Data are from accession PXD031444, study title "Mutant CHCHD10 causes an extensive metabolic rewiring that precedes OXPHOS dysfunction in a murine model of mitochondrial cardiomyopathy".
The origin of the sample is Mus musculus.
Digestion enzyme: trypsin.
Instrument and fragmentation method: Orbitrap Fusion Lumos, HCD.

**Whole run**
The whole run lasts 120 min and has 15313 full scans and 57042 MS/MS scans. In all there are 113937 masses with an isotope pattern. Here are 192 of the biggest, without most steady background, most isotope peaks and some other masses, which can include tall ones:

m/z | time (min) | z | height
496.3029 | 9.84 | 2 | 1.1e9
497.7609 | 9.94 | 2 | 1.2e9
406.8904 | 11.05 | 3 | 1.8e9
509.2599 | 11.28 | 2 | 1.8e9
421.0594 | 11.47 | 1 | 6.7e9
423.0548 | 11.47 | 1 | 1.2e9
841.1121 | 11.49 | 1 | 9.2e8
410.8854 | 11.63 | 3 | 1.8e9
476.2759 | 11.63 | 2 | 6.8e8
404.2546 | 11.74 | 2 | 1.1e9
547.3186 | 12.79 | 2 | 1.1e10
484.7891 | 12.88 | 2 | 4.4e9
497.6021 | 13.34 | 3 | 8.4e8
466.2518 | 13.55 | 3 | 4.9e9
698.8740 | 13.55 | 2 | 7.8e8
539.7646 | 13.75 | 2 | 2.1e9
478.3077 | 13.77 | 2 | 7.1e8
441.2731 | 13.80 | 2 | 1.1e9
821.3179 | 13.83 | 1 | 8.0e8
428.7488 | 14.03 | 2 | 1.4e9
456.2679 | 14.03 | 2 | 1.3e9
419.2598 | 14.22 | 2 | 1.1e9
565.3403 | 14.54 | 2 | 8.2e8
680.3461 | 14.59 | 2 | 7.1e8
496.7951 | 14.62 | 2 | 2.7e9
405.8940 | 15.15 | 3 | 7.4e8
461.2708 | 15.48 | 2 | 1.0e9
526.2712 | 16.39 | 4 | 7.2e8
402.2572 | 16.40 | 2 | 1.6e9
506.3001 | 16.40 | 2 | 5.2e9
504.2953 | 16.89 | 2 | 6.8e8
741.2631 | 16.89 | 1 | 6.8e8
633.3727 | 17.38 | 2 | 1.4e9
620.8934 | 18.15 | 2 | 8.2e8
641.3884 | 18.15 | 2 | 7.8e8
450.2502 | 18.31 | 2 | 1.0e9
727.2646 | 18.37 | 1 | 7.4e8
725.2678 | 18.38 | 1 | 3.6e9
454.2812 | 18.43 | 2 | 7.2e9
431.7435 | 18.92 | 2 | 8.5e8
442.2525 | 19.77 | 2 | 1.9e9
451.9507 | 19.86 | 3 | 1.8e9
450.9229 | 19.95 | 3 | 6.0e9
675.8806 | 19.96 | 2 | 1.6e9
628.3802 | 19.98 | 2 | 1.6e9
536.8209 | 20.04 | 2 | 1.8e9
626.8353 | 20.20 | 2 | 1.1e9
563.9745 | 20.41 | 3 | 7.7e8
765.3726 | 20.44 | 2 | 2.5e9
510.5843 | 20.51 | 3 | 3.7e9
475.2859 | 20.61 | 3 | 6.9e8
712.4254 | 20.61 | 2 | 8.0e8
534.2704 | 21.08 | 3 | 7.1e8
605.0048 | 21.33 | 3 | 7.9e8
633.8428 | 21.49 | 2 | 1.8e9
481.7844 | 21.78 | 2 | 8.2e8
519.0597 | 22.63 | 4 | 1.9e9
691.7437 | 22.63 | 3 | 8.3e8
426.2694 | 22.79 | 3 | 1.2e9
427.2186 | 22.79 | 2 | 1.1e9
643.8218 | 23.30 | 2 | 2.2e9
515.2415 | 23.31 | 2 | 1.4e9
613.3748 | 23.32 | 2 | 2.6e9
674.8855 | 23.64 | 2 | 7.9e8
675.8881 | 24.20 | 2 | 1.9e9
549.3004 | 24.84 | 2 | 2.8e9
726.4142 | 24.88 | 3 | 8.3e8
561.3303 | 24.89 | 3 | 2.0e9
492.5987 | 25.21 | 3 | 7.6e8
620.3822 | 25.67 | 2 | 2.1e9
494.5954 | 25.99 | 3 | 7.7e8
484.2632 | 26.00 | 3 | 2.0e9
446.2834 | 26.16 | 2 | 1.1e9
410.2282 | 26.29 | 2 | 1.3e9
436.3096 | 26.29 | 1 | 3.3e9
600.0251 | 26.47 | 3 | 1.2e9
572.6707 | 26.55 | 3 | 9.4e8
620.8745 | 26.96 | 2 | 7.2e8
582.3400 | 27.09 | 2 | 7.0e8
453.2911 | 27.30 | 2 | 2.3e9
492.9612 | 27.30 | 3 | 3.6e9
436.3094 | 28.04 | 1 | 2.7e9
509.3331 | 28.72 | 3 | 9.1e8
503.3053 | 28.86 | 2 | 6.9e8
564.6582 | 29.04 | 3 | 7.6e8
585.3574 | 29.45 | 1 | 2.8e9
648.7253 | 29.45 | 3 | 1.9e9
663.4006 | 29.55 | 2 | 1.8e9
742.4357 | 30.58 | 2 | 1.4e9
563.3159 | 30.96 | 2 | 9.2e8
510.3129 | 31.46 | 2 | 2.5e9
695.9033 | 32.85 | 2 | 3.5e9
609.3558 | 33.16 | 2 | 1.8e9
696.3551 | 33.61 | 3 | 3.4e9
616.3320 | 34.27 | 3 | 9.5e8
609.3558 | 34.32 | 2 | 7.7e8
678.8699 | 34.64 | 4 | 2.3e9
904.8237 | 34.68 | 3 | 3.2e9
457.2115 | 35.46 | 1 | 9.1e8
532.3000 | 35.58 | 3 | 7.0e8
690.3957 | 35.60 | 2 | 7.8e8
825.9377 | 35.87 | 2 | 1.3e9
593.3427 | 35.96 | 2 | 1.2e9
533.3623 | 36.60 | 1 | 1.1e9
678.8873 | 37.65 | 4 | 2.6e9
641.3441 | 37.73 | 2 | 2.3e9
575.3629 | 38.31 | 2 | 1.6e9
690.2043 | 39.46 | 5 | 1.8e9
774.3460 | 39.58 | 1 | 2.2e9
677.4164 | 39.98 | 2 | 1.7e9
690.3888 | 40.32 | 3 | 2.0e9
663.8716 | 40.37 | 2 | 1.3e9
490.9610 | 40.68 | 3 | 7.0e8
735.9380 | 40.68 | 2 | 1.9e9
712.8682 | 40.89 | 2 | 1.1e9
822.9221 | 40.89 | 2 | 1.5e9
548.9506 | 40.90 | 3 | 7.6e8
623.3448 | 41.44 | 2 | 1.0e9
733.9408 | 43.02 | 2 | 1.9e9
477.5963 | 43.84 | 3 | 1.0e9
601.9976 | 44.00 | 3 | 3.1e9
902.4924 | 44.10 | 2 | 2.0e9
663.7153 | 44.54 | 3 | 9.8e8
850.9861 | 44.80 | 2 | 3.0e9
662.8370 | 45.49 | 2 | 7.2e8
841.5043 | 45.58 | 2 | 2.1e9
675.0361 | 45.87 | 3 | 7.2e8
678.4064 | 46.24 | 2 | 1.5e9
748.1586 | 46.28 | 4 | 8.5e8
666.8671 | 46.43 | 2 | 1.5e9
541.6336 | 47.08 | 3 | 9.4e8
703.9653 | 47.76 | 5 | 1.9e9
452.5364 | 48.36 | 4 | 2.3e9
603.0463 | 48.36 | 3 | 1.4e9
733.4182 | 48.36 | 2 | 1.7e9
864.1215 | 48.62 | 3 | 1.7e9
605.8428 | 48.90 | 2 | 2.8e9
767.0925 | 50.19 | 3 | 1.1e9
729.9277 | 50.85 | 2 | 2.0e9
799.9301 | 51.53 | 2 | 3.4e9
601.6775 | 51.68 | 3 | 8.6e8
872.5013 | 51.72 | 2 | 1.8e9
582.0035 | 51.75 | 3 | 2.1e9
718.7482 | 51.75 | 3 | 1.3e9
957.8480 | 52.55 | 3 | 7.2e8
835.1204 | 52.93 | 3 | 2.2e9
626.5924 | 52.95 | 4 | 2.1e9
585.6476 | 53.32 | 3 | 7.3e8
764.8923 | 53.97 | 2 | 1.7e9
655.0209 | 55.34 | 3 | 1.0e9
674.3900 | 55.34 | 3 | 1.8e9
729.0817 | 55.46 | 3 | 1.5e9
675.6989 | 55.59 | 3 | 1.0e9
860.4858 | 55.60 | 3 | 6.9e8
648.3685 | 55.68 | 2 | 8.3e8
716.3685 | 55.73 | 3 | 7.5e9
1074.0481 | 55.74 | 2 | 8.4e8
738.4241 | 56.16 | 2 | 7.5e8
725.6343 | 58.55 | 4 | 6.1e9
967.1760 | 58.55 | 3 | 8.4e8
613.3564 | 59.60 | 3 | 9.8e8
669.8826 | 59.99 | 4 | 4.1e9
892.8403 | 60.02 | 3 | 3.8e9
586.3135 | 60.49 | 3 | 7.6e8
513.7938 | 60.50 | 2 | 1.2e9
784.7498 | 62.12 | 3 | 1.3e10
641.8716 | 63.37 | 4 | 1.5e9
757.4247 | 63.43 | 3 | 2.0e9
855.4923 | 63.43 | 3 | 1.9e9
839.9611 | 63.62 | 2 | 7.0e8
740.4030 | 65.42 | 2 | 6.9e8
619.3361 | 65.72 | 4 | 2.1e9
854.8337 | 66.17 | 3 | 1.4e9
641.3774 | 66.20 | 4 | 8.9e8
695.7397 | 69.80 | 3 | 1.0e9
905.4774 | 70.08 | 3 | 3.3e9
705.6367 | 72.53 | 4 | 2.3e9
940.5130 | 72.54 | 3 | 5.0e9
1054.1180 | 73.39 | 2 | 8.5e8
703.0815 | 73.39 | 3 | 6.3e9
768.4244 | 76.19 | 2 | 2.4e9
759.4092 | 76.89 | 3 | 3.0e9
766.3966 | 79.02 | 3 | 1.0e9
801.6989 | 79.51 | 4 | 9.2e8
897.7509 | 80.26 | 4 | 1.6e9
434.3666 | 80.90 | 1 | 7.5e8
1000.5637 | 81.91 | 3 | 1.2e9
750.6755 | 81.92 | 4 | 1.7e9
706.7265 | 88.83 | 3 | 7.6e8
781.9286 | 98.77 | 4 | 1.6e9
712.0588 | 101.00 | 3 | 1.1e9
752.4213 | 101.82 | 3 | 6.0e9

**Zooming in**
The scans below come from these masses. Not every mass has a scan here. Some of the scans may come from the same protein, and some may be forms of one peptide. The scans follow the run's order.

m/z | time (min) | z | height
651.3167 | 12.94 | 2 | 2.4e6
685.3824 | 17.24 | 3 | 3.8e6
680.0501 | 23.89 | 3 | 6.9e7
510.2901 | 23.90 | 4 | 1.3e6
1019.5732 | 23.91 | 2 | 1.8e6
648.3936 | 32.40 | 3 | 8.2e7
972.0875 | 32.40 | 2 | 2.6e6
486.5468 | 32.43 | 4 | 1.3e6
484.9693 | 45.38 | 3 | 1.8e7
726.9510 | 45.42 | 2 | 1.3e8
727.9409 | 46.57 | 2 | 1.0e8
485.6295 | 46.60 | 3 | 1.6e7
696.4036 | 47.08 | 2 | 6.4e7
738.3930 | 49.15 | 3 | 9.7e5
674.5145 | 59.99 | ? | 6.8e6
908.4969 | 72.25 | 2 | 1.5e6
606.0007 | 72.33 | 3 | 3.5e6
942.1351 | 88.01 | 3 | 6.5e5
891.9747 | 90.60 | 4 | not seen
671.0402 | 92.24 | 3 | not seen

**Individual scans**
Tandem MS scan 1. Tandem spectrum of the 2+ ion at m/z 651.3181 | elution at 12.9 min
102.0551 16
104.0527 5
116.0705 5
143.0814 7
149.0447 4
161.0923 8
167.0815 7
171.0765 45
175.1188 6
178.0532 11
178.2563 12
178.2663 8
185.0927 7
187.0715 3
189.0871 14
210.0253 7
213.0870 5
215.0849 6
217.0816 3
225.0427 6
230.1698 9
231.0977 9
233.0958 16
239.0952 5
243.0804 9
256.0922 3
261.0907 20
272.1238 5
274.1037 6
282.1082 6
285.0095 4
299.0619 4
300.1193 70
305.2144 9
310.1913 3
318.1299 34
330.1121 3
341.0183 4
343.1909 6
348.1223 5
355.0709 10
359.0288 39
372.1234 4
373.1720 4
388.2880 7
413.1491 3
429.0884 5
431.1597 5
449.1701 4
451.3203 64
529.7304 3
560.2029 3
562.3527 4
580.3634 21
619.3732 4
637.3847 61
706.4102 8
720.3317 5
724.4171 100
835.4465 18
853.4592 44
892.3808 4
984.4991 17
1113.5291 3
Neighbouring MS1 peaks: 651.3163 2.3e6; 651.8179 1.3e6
Top hit: STEMESGEK(tmtpro)
Estimated probability: 99%
Marked peaks: 724.4171 = y4 | 300.1193 = b3-H2O | 451.3203 = y1 | 637.3847 = y3 | 171.0765 = b2-H2O | 853.4592 = y5 | 318.1299 = b3 | 580.3634 = y2 | 261.0907 = internal EM | 835.4465 = y5-H2O | 984.4991 = y6 | 102.0551 = Imm-E | 233.0958 = internal EM-CO | 189.0871 = b2 | 305.2144 = cleaved tag | 243.0804 = internal EM-H2O | 231.0977 = internal TE | 161.0923 = a2 | 706.4102 = y4-H2O | 274.1037 = internal ESG | 348.1223 = internal MES | 213.0870 = internal TE-H2O | 431.1597 = b4-H2O | 104.0527 = Imm-M | 619.3732 = y3-H2O | 562.3527 = y2-H2O | 449.1701 = b4 | 217.0816 = internal ES | 256.0922 = internal ESG-H2O | 187.0715 = internal GE | 330.1121 = internal MES-H2O | 560.2029 = b5-H2O

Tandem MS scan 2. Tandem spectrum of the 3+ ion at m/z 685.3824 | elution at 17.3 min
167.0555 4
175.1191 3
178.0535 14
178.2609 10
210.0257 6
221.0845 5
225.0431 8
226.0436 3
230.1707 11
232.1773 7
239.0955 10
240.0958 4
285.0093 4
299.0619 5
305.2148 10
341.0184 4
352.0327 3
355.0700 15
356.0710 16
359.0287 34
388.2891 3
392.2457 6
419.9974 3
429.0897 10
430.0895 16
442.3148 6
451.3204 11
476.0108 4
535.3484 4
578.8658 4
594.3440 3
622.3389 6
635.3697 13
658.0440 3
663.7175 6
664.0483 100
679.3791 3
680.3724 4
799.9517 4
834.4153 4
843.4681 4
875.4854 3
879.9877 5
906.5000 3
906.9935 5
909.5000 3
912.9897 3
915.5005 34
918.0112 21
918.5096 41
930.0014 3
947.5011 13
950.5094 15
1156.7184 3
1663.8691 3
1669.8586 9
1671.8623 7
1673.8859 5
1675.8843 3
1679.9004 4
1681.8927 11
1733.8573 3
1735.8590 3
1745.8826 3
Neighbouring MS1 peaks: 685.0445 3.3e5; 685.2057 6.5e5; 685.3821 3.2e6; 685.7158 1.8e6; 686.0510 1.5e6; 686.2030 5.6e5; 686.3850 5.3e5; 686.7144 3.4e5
Top hit: (tmtpro)-STEM(ox)ESGEK(tmtpro)K(tmtpro)
Estimated probability: 90%
Marked peaks: 664.0483 = parent-CH4SO^3+ | 451.3204 = y1 | 305.2148 = cleaved tag | 442.3148 = y2^2+ | 392.2457 = b1 | 622.3389 = b3 | 834.4153 = b5-CH4SO | 578.8658 = y5^2+ | 535.3484 = y4^2+ | 594.3440 = a3 | 1156.7184 = y5 | 679.3791 = parent-H2O^3+

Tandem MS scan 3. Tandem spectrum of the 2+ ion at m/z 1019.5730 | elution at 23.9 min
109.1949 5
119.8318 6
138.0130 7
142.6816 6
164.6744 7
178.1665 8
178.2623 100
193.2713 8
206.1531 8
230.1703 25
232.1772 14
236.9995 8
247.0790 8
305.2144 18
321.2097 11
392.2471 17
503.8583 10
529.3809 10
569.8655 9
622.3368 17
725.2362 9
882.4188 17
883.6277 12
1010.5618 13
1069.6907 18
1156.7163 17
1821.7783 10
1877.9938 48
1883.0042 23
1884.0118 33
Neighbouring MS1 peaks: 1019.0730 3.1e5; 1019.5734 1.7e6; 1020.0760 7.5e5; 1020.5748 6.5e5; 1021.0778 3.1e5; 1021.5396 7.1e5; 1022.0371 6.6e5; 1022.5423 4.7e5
Against scan 2, this peptide measures about 15.99 Da lighter. The peaks in common include that scan's b1, b3 and y5.
Top hit: (tmtpro)-STEMESGEK(tmtpro)K(tmtpro)
Estimated probability: 99%
Marked peaks: 305.2144 = cleaved tag | 1069.6907 = y4 | 1156.7163 = y5 | 882.4188 = b5 | 622.3368 = b3 | 392.2471 = b1 | 1010.5618 = parent-H2O^2+ | 883.6277 = y2 | 569.8655 = y5-H2O^2+

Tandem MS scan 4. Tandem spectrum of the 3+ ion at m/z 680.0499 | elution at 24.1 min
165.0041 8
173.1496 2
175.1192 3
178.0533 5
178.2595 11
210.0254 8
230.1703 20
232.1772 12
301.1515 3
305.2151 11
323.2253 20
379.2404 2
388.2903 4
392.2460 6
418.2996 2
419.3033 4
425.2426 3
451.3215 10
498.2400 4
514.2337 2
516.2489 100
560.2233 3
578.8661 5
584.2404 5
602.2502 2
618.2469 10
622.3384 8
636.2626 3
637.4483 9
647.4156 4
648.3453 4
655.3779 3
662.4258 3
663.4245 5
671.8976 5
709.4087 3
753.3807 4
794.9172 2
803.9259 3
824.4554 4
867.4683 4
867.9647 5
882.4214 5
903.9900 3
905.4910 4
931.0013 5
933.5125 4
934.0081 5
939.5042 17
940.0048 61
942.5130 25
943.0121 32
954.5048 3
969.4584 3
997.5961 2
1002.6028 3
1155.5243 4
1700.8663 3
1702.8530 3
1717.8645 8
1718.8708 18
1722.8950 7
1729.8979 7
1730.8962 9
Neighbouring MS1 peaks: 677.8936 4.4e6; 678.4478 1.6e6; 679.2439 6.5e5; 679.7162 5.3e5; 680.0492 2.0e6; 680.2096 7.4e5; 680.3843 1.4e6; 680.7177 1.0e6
The same neutral mass as scan 3, at another charge and at about the same time. Recurring here: scan 3's b1, b3 and b5.
Top hit: (tmtpro)-STEMESGEK(tmtpro)K(tmtpro)
Estimated probability: 90%
Marked peaks: 305.2151 = cleaved tag | 451.3215 = y1 | 622.3384 = b3 | 392.2460 = b1 | 882.4214 = b5 | 578.8661 = y5^2+ | 753.3807 = b4 | 1155.5243 = b8 | 969.4584 = b6

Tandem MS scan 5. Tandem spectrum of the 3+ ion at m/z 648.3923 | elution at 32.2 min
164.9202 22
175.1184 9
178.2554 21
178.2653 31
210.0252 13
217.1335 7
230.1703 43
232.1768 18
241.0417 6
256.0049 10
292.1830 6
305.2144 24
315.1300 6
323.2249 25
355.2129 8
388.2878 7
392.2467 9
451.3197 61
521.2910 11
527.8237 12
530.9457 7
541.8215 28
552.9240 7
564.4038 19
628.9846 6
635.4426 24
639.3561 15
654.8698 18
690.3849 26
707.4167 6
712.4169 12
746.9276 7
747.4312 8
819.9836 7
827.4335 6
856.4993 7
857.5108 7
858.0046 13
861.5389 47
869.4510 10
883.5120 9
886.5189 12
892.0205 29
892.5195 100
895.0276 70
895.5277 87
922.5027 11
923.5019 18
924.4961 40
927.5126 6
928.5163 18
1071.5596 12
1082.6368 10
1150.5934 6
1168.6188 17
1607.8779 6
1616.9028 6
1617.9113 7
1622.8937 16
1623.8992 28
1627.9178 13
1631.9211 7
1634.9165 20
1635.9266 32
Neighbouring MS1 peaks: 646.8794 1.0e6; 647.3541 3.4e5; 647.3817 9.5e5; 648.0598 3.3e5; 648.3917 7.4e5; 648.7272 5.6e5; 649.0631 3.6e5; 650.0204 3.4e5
Top hit: (tmtpro)-SEK(tmtpro)EPEAIK(tmtpro)
Estimated probability: 99%
Marked peaks: 451.3197 = y1 | 861.5389 = y5 | 541.8215 = b4^2+ | 690.3849 = b7^2+ | 635.4426 = y3 | 305.2144 = cleaved tag | 564.4038 = y2 | 654.8698 = b6^2+ | 521.2910 = b2 | 1082.6368 = b4 | 392.2467 = b1 | 747.4312 = b8^2+ isotope | 746.9276 = b8^2+

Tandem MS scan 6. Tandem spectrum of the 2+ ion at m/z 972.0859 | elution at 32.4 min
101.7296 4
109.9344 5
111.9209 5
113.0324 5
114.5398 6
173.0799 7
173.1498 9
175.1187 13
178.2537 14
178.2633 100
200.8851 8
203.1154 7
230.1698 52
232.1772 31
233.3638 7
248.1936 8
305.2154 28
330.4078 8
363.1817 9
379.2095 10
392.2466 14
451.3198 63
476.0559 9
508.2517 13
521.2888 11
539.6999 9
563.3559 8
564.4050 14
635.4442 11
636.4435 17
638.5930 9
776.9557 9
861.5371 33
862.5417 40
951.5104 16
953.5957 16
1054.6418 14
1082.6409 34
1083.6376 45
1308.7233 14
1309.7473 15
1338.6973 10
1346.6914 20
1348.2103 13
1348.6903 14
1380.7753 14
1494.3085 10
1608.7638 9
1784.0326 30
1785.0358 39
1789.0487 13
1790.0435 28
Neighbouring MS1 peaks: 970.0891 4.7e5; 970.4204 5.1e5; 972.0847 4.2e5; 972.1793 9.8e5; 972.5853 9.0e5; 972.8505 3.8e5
Same neutral mass as scan 5, at another charge and at about the same time. Recurring here: scan 5's b1, b2, b4, y1, y2, y3 and y5.
Top hit: (tmtpro)-SEK(tmtpro)EPEAIK(tmtpro)
Estimated probability: 99%
Marked peaks: 451.3198 = y1 | 1083.6376 = b4 isotope | 1082.6409 = b4 | 861.5371 = y5 | 305.2154 = cleaved tag | 953.5957 = b3 | 1054.6418 = a4 | 392.2466 = b1 | 564.4050 = y2 | 1308.7233 = b6 | 521.2888 = b2 | 635.4442 = y3

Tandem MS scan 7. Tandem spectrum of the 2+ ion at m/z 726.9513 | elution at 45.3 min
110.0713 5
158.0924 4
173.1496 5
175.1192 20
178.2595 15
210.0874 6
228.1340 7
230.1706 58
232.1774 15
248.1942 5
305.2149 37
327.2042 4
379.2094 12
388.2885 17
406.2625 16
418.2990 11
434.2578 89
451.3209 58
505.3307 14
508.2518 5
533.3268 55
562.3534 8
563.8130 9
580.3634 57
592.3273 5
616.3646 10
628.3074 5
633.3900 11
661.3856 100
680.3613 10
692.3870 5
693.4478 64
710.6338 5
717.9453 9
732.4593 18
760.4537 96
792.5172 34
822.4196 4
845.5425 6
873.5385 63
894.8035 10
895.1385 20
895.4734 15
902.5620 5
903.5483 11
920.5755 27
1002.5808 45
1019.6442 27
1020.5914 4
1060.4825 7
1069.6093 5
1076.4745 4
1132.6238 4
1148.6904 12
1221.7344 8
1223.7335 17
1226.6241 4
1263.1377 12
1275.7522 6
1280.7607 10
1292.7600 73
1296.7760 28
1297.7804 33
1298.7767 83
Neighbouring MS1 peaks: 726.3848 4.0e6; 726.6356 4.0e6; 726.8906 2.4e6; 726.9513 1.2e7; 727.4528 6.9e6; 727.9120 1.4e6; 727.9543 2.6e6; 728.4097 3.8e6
Top hit: (tmtpro)-EVQVIEK(tmtpro)
Estimated probability: 98%
Marked peaks: 661.3856 = b3 | 760.4537 = b4 | 434.2578 = b1 | 693.4478 = y3 | 873.5385 = b5 | 451.3209 = y1 | 580.3634 = y2 | 533.3268 = b2 | 1002.5808 = b6 | 305.2149 = cleaved tag | 792.5172 = y4 | 920.5755 = y5 | 1019.6442 = y6 | 732.4593 = a4 | 406.2625 = a1 | 505.3307 = a2 | 633.3900 = a3 | 903.5483 = y5-NH3 | 717.9453 = parent-H2O^2+ | 562.3534 = y2-H2O | 228.1340 = internal VQ | 845.5425 = a5 | 902.5620 = y5-H2O | 327.2042 = internal VQV

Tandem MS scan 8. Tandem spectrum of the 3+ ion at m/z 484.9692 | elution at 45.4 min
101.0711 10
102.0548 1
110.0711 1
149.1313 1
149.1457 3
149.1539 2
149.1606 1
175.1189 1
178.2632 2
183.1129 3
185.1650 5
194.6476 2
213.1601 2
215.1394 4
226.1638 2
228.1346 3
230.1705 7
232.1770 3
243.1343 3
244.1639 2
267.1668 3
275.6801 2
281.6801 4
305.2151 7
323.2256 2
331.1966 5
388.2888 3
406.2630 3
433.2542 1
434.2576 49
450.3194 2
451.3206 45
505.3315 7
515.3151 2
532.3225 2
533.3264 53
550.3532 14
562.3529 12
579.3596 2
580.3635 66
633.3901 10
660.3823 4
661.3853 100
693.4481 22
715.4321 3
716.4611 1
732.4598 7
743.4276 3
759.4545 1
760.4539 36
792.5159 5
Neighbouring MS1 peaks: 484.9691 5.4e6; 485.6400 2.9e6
Same neutral mass as scan 7, in a different charge state and at about the same time. The peaks in common include scan 7's b1, b2, b3, b4, y1, y2, y3 and y4.
Top hit: (tmtpro)-EVQVIEK(tmtpro)
Estimated probability: 99%
Marked peaks: 661.3853 = b3 | 580.3635 = y2 | 533.3264 = b2 | 434.2576 = b1 | 451.3206 = y1 | 760.4539 = b4 | 693.4481 = y3 | 562.3529 = y2-H2O | 633.3901 = a3 | 101.0711 = Imm-Q | 732.4598 = a4 | 305.2151 = cleaved tag | 505.3315 = a2 | 792.5159 = y4 | 185.1650 = internal VI-CO | 215.1394 = internal IE-CO | 281.6801 = y2-H2O^2+ | 406.2630 = a1 | 228.1346 = internal VQ | 743.4276 = b4-NH3 | 243.1343 = internal IE | 515.3151 = b2-H2O | 226.1638 = y1^2+ | 213.1601 = internal VI | 102.0548 = Imm-E

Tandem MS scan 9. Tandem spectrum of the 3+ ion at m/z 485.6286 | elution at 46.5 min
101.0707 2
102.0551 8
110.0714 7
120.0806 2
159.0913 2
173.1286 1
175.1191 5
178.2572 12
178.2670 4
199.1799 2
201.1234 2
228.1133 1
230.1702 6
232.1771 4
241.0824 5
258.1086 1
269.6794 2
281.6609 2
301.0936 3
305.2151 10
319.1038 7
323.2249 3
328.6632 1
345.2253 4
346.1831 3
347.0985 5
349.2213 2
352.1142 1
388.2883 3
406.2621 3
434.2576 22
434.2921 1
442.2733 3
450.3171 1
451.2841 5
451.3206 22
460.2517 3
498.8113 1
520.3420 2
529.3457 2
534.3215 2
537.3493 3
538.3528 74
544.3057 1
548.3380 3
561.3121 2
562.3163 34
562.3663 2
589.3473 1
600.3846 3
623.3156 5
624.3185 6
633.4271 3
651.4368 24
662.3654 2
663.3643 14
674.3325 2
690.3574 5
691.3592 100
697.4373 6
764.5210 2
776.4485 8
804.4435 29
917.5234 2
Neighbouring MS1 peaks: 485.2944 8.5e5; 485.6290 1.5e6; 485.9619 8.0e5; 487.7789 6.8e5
Top hit: (tmtpro)-EQELLSK(tmtpro)
Estimated probability: 99%
Marked peaks: 691.3592 = b3 | 538.3528 = y2 | 562.3163 = b2 | 804.4435 = b4 | 651.4368 = y3 | 451.3206 = y1 | 434.2576 = b1 | 663.3643 = a3 | 305.2151 = cleaved tag | 102.0551 = Imm-E | 776.4485 = a4 | 633.4271 = y3-H2O | 406.2621 = a1 | 534.3215 = a2 | 520.3420 = y2-H2O | 764.5210 = y4 | 917.5234 = b5 | 269.6794 = y2^2+ | 674.3325 = b3-NH3 | 201.1234 = internal LS | 101.0707 = Imm-Q | 258.1086 = internal QE | 434.2921 = y1-NH3 | 173.1286 = internal LS-CO | 544.3057 = b2-H2O

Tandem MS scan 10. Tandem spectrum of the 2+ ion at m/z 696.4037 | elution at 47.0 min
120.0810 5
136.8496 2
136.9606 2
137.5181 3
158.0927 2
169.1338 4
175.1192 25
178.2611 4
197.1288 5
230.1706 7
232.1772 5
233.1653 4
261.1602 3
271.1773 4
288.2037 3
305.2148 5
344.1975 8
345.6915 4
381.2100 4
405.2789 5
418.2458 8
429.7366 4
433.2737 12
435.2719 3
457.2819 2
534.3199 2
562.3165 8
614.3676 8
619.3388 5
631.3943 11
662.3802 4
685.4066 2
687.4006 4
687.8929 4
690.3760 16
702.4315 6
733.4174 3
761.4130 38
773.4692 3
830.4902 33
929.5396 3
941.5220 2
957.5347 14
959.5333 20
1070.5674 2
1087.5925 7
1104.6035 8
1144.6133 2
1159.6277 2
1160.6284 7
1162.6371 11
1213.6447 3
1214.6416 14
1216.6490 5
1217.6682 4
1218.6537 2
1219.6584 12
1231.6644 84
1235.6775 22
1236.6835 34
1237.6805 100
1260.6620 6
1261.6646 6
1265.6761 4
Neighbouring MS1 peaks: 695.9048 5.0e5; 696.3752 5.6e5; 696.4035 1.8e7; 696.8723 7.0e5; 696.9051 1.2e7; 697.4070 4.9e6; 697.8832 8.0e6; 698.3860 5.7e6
Top hit: (tmtpro)-QEGAAPVFIR
Estimated probability: 99%
Marked peaks: 761.4130 = b5 | 830.4902 = y8 | 175.1192 = y1 | 959.5333 = y9 | 690.3760 = b4 | 957.5347 = b7 | 433.2737 = b1 | 631.3943 = y5 | 418.2458 = y3-NH3 | 614.3676 = y5-NH3 | 562.3165 = b2 | 344.1975 = internal PVF | 1104.6035 = b8 | 702.4315 = y6 | 619.3388 = b3 | 120.0810 = Imm-F | 305.2148 = cleaved tag | 197.1288 = internal PV | 405.2789 = a1 | 687.8929 = parent-NH3^2+ | 169.1338 = internal PV-CO | 271.1773 = y2-NH3 | 662.3802 = a4 | 687.4006 = parent-H2O^2+ | 233.1653 = internal FI-CO | 435.2719 = y3 | 261.1602 = internal FI | 288.2037 = y2 | 733.4174 = a5 | 773.4692 = y7 | 929.5396 = a7 | 158.0927 = y1-NH3 | 457.2819 = internal PVFI | 534.3199 = a2 | 685.4066 = y6-NH3 | 941.5220 = y9-H2O

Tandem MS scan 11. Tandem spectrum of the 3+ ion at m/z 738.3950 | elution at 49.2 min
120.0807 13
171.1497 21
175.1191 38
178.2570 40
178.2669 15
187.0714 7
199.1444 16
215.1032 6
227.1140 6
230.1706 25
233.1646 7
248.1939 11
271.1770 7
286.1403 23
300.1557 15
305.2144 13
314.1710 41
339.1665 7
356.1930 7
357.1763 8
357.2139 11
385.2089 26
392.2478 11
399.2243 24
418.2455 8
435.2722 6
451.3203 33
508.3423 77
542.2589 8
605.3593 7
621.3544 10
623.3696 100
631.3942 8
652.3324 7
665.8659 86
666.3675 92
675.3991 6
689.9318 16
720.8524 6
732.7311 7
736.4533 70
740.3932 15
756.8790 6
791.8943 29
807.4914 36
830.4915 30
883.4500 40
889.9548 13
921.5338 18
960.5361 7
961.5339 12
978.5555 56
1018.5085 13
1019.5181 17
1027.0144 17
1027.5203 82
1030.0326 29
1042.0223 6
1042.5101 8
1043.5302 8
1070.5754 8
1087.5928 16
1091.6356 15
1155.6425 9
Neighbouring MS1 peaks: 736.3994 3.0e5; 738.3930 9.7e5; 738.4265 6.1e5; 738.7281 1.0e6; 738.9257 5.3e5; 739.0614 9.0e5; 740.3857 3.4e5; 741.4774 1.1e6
Compared with scan 10, the neutral mass is about 821.37 Da heavier. The peaks in common include that scan's y1, y3, y5 and y8.
Top hit: (tmtpro)-STQFDSRQEGAAPVFIR
Estimated probability: 99%
Marked peaks: 666.3675 = y12^2+ isotope | 665.8659 = y12^2+ | 883.4500 = b5 | 175.1191 = y1 | 830.4915 = y8 | 791.8943 = b12^2+ | 1087.5928 = y10 | 889.9548 = b14^2+ | 305.2144 = cleaved tag | 120.0807 = Imm-F | 392.2478 = b1 | 621.3544 = b3 | 631.3942 = y5 | 418.2455 = y3-NH3 | 271.1770 = y2-NH3 | 720.8524 = b10^2+ | 435.2722 = y3

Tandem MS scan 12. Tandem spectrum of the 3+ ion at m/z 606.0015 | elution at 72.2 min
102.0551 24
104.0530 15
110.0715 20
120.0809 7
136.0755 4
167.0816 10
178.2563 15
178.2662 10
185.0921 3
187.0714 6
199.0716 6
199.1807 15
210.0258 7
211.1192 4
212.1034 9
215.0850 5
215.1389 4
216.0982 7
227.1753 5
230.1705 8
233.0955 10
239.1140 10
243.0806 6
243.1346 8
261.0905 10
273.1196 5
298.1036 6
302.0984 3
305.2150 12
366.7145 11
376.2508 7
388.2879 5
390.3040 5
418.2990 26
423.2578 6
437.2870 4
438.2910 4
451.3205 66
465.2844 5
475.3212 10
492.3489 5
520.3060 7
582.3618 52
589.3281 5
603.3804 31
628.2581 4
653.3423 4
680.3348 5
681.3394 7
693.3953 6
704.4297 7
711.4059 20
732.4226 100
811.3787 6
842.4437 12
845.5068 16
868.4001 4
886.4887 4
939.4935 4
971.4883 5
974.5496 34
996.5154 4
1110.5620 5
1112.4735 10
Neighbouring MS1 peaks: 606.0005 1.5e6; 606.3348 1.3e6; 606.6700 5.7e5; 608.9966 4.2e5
Top hit: (tmtpro)-IGQQ(deam)IEMEMK(tmtpro)
Estimated probability: 98%
Marked peaks: 732.4226 = b4 | 451.3205 = y1 | 582.3618 = y2 | 974.5496 = b6 | 603.3804 = b3 | 418.2990 = b1 | 102.0551 = Imm-E | 711.4059 = y3 | 845.5068 = b5 | 104.0530 = Imm-M | 842.4437 = y4 | 305.2150 = cleaved tag | 233.0955 = internal EM-CO | 475.3212 = b2 | 261.0905 = internal EM | 243.1346 = internal Q(deam)I | 704.4297 = a4 | 693.3953 = y3-H2O | 243.0806 = internal EM-H2O | 390.3040 = a1 | 971.4883 = y5 | 215.1389 = internal Q(deam)I-CO

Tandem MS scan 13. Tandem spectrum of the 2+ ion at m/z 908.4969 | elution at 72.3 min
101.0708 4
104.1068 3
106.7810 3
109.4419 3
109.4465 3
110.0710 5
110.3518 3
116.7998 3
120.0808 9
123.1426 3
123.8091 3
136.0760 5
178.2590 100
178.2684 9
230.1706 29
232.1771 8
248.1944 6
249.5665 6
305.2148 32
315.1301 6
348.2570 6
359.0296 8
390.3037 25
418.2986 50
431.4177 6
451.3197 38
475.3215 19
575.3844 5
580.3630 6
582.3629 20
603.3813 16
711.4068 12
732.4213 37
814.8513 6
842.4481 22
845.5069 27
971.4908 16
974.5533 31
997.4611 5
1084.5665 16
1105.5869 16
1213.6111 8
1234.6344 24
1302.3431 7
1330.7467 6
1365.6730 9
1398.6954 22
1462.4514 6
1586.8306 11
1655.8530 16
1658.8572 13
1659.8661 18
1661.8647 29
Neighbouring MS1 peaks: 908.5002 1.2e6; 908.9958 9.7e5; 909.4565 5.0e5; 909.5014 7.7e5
Same neutral mass as scan 12, at another charge and at about the same time. Recurring here: scan 12's b4, b5, b6, y1, y2, y3, y4 and y5.
Top hit: (tmtpro)-IGQQ(deam)IEMEMK(tmtpro)
Estimated probability: 99%
Marked peaks: 418.2986 = b1 | 451.3197 = y1 | 732.4213 = b4 | 305.2148 = cleaved tag | 974.5533 = b6 | 845.5069 = b5 | 390.3037 = a1 | 1234.6344 = b8 | 1398.6954 = y9 | 842.4481 = y4 | 582.3629 = y2 | 475.3215 = b2 | 1105.5869 = b7 | 971.4908 = y5 | 1084.5665 = y6 | 603.3813 = b3 | 711.4068 = y3 | 1365.6730 = b9 | 1213.6111 = y7 | 315.1301 = internal GQQ(deam) | 575.3844 = a3 | 101.0708 = Imm-Q

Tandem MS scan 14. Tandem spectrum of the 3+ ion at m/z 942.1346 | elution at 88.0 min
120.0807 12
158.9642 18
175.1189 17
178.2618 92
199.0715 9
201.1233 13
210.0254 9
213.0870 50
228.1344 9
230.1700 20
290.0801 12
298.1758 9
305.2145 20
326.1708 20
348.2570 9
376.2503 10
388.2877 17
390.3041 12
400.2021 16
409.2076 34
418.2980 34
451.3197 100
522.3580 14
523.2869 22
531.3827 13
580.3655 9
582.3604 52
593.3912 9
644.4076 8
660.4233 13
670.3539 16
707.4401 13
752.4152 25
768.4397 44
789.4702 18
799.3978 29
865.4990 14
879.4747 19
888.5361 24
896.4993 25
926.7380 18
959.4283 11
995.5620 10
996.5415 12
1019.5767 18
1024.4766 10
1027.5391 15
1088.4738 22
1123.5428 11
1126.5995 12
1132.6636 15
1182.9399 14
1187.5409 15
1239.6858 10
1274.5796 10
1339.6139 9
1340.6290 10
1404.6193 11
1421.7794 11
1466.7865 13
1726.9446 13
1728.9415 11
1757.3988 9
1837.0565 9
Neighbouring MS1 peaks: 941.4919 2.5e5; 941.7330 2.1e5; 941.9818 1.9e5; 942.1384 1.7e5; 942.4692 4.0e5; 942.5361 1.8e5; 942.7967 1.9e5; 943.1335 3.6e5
Top hit: (tmtpro)-AM(ox)FEC(cam)EVSEPDITVQWMK(tmtpro)
Estimated probability: 99%
Marked peaks: 451.3197 = y1 | 582.3604 = y2 | 768.4397 = y3 | 799.3978 = b4 | 896.4993 = y4 | 1088.4738 = b6 | 523.2869 = b2 | 305.2145 = cleaved tag | 326.1708 = internal PDI | 879.4747 = y4-NH3 | 670.3539 = b3 | 1187.5409 = b7 | 120.0807 = Imm-F | 1123.5428 = b7-CH4SO | 959.4283 = b5 | 1421.7794 = y9 | 376.2503 = b1 | 995.5620 = y5 | 1274.5796 = b8 | 1024.4766 = b6-CH4SO | 1339.6139 = b9-CH4SO | 348.2570 = a1
Another precursor seems to contribute: (tmtpro)-LIEEVMIGEDK(tmtpro) (2+, m/z 942.54): 531.3827 = b2 | 660.4233 = b3 | 752.4152 = y4 | 789.4702 = b4 | 865.4990 = y5 | 888.5361 = b5 | 996.5415 = y6 | 1019.5767 = b6 | 1132.6636 = b7

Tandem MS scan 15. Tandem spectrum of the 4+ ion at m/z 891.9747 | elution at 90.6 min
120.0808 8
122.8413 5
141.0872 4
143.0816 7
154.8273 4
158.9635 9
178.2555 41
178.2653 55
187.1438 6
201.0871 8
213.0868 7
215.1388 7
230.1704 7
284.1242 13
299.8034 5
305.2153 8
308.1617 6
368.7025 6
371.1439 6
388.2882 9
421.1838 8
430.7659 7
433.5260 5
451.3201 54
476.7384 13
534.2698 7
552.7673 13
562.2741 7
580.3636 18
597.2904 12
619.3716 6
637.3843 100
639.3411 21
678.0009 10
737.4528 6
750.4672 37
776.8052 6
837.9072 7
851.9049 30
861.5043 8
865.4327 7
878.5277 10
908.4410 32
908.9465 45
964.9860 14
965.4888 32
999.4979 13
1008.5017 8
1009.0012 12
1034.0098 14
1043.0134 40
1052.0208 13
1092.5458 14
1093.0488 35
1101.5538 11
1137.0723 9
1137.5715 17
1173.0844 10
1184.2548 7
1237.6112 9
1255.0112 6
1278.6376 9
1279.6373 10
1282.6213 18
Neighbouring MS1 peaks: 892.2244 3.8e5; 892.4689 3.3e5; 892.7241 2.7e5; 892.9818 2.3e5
Top hit: (tmtpro)-GNYPQ(deam)SSTAAPDHALLSSVAAETLQLGEK(tmtpro)
Estimated probability: 95%
Marked peaks: 637.3843 = y3 | 451.3201 = y1 | 908.9465 = b15^2+ isotope | 1043.0134 = b18-H2O^2+ | 750.4672 = y4 | 1093.0488 = b19-NH3^2+ | 908.4410 = b15^2+ | 851.9049 = b14^2+ | 639.3411 = b3 | 580.3636 = y2 | 1282.6213 = b10 | 1137.5715 = b20^2+ isotope | 964.9860 = b16^2+ | 1092.5458 = b19-H2O^2+ | 284.1242 = internal APD | 1052.0208 = b18^2+ | 999.4979 = b17-H2O^2+ | 1009.0012 = b17^2+ isotope | 1101.5538 = b19^2+ | 878.5277 = y5 | 1278.6376 = b23-H2O^2+ | 1137.0723 = b20^2+ | 861.5043 = y5-NH3 | 421.1838 = internal APDH | 201.0871 = internal AE | 305.2153 = cleaved tag | 1008.5017 = b17^2+ | 215.1388 = internal TL | 213.0868 = internal PD | 534.2698 = internal PDHAL | 143.0816 = internal AA | 430.7659 = y5-H2O^2+ | 865.4327 = b5 | 187.1438 = internal TL-CO | 619.3716 = y3-H2O

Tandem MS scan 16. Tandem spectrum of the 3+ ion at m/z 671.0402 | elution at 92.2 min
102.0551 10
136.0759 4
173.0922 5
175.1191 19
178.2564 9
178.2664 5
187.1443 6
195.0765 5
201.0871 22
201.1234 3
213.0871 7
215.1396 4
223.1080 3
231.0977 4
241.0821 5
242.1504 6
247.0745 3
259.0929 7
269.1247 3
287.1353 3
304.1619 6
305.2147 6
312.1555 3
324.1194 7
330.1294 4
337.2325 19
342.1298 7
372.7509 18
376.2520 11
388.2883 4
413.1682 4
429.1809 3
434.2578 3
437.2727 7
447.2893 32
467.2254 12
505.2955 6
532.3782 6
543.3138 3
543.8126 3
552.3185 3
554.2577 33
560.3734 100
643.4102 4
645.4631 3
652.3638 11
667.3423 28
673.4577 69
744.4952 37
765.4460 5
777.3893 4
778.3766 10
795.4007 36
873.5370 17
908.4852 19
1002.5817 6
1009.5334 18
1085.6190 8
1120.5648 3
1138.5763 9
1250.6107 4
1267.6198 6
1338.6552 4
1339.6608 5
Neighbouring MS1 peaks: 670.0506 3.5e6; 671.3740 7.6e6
Top hit: (tmtpro)-AALIAEETLQLSYER
Estimated probability: 99%
Marked peaks: 560.3734 = b3 | 673.4577 = b4 | 744.4952 = b5 | 795.4007 = y6 | 554.2577 = y4 | 447.2893 = b2 | 667.3423 = y5 | 201.0871 = internal AE | 908.4852 = y7 | 175.1191 = y1 | 1009.5334 = y8 | 873.5370 = b6 | 467.2254 = y3 | 376.2520 = b1 | 778.3766 = y6-NH3 | 102.0551 = Imm-E | 1138.5763 = y9 | 1085.6190 = b8-H2O | 213.0871 = internal ET-H2O | 259.0929 = internal EE | 1267.6198 = y10 | 304.1619 = y2 | 1002.5817 = b7 | 532.3782 = a3 | 305.2147 = cleaved tag | 242.1504 = internal LQ | 187.1443 = internal TL-CO | 173.0922 = internal AE-CO | 241.0821 = internal EE-H2O | 1339.6608 = y11 isotope | 777.3893 = y6-H2O | 330.1294 = internal AEE | 215.1396 = internal TL | 1338.6552 = y11 | 231.0977 = internal ET | 136.0759 = Imm-Y | 645.4631 = a4 | 287.1353 = y2-NH3 | 201.1234 = internal LS | 1120.5648 = y9-H2O

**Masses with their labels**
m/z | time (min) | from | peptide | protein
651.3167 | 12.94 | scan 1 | STEMESGEK(tmtpro) | Ttn
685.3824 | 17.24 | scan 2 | (tmtpro)-STEM(ox)ESGEK(tmtpro)K(tmtpro) | Ttn
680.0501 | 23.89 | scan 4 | (tmtpro)-STEMESGEK(tmtpro)K(tmtpro) | Ttn
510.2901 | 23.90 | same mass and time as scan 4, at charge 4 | (tmtpro)-STEMESGEK(tmtpro)K(tmtpro) | Ttn
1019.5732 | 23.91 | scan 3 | (tmtpro)-STEMESGEK(tmtpro)K(tmtpro) | Ttn
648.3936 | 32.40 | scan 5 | (tmtpro)-SEK(tmtpro)EPEAIK(tmtpro) | Ttn
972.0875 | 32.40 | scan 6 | (tmtpro)-SEK(tmtpro)EPEAIK(tmtpro) | Ttn
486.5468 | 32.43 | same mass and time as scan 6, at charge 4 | (tmtpro)-SEK(tmtpro)EPEAIK(tmtpro) | Ttn
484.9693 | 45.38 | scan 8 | (tmtpro)-EVQVIEK(tmtpro) | Ttn
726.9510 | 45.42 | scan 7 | (tmtpro)-EVQVIEK(tmtpro) | Ttn
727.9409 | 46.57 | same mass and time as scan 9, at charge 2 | (tmtpro)-EQELLSK(tmtpro) | Ttn
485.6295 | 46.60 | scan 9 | (tmtpro)-EQELLSK(tmtpro) | Ttn
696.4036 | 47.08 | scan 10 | (tmtpro)-QEGAAPVFIR | Ttn
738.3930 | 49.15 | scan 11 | (tmtpro)-STQFDSRQEGAAPVFIR | Ttn
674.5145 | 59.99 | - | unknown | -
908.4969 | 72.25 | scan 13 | (tmtpro)-IGQQ(deam)IEMEMK(tmtpro) | Ttn
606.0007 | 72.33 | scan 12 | (tmtpro)-IGQQ(deam)IEMEMK(tmtpro) | Ttn
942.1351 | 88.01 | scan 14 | (tmtpro)-AM(ox)FEC(cam)EVSEPDITVQWMK(tmtpro) | Ttn
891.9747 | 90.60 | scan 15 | (tmtpro)-GNYPQ(deam)SSTAAPDHALLSSVAAETLQLGEK(tmtpro) | Ttn
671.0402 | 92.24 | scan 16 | (tmtpro)-AALIAEETLQLSYER | Ttn

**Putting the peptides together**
- Scans 1, 2, 3, 4, 5, 6, 7, 8, 9, 10, 11, 12, 13, 14, 15 and 16: 11 peptides of Titin (Ttn, A2ASS6). These scans cover residues 3081-3098, 3161-3167, 3450-3459, 3497-3513, 3605-3614, 3769-3783, 3886-3914, 4023-4031 and 4038-4044 of its 35213 residues.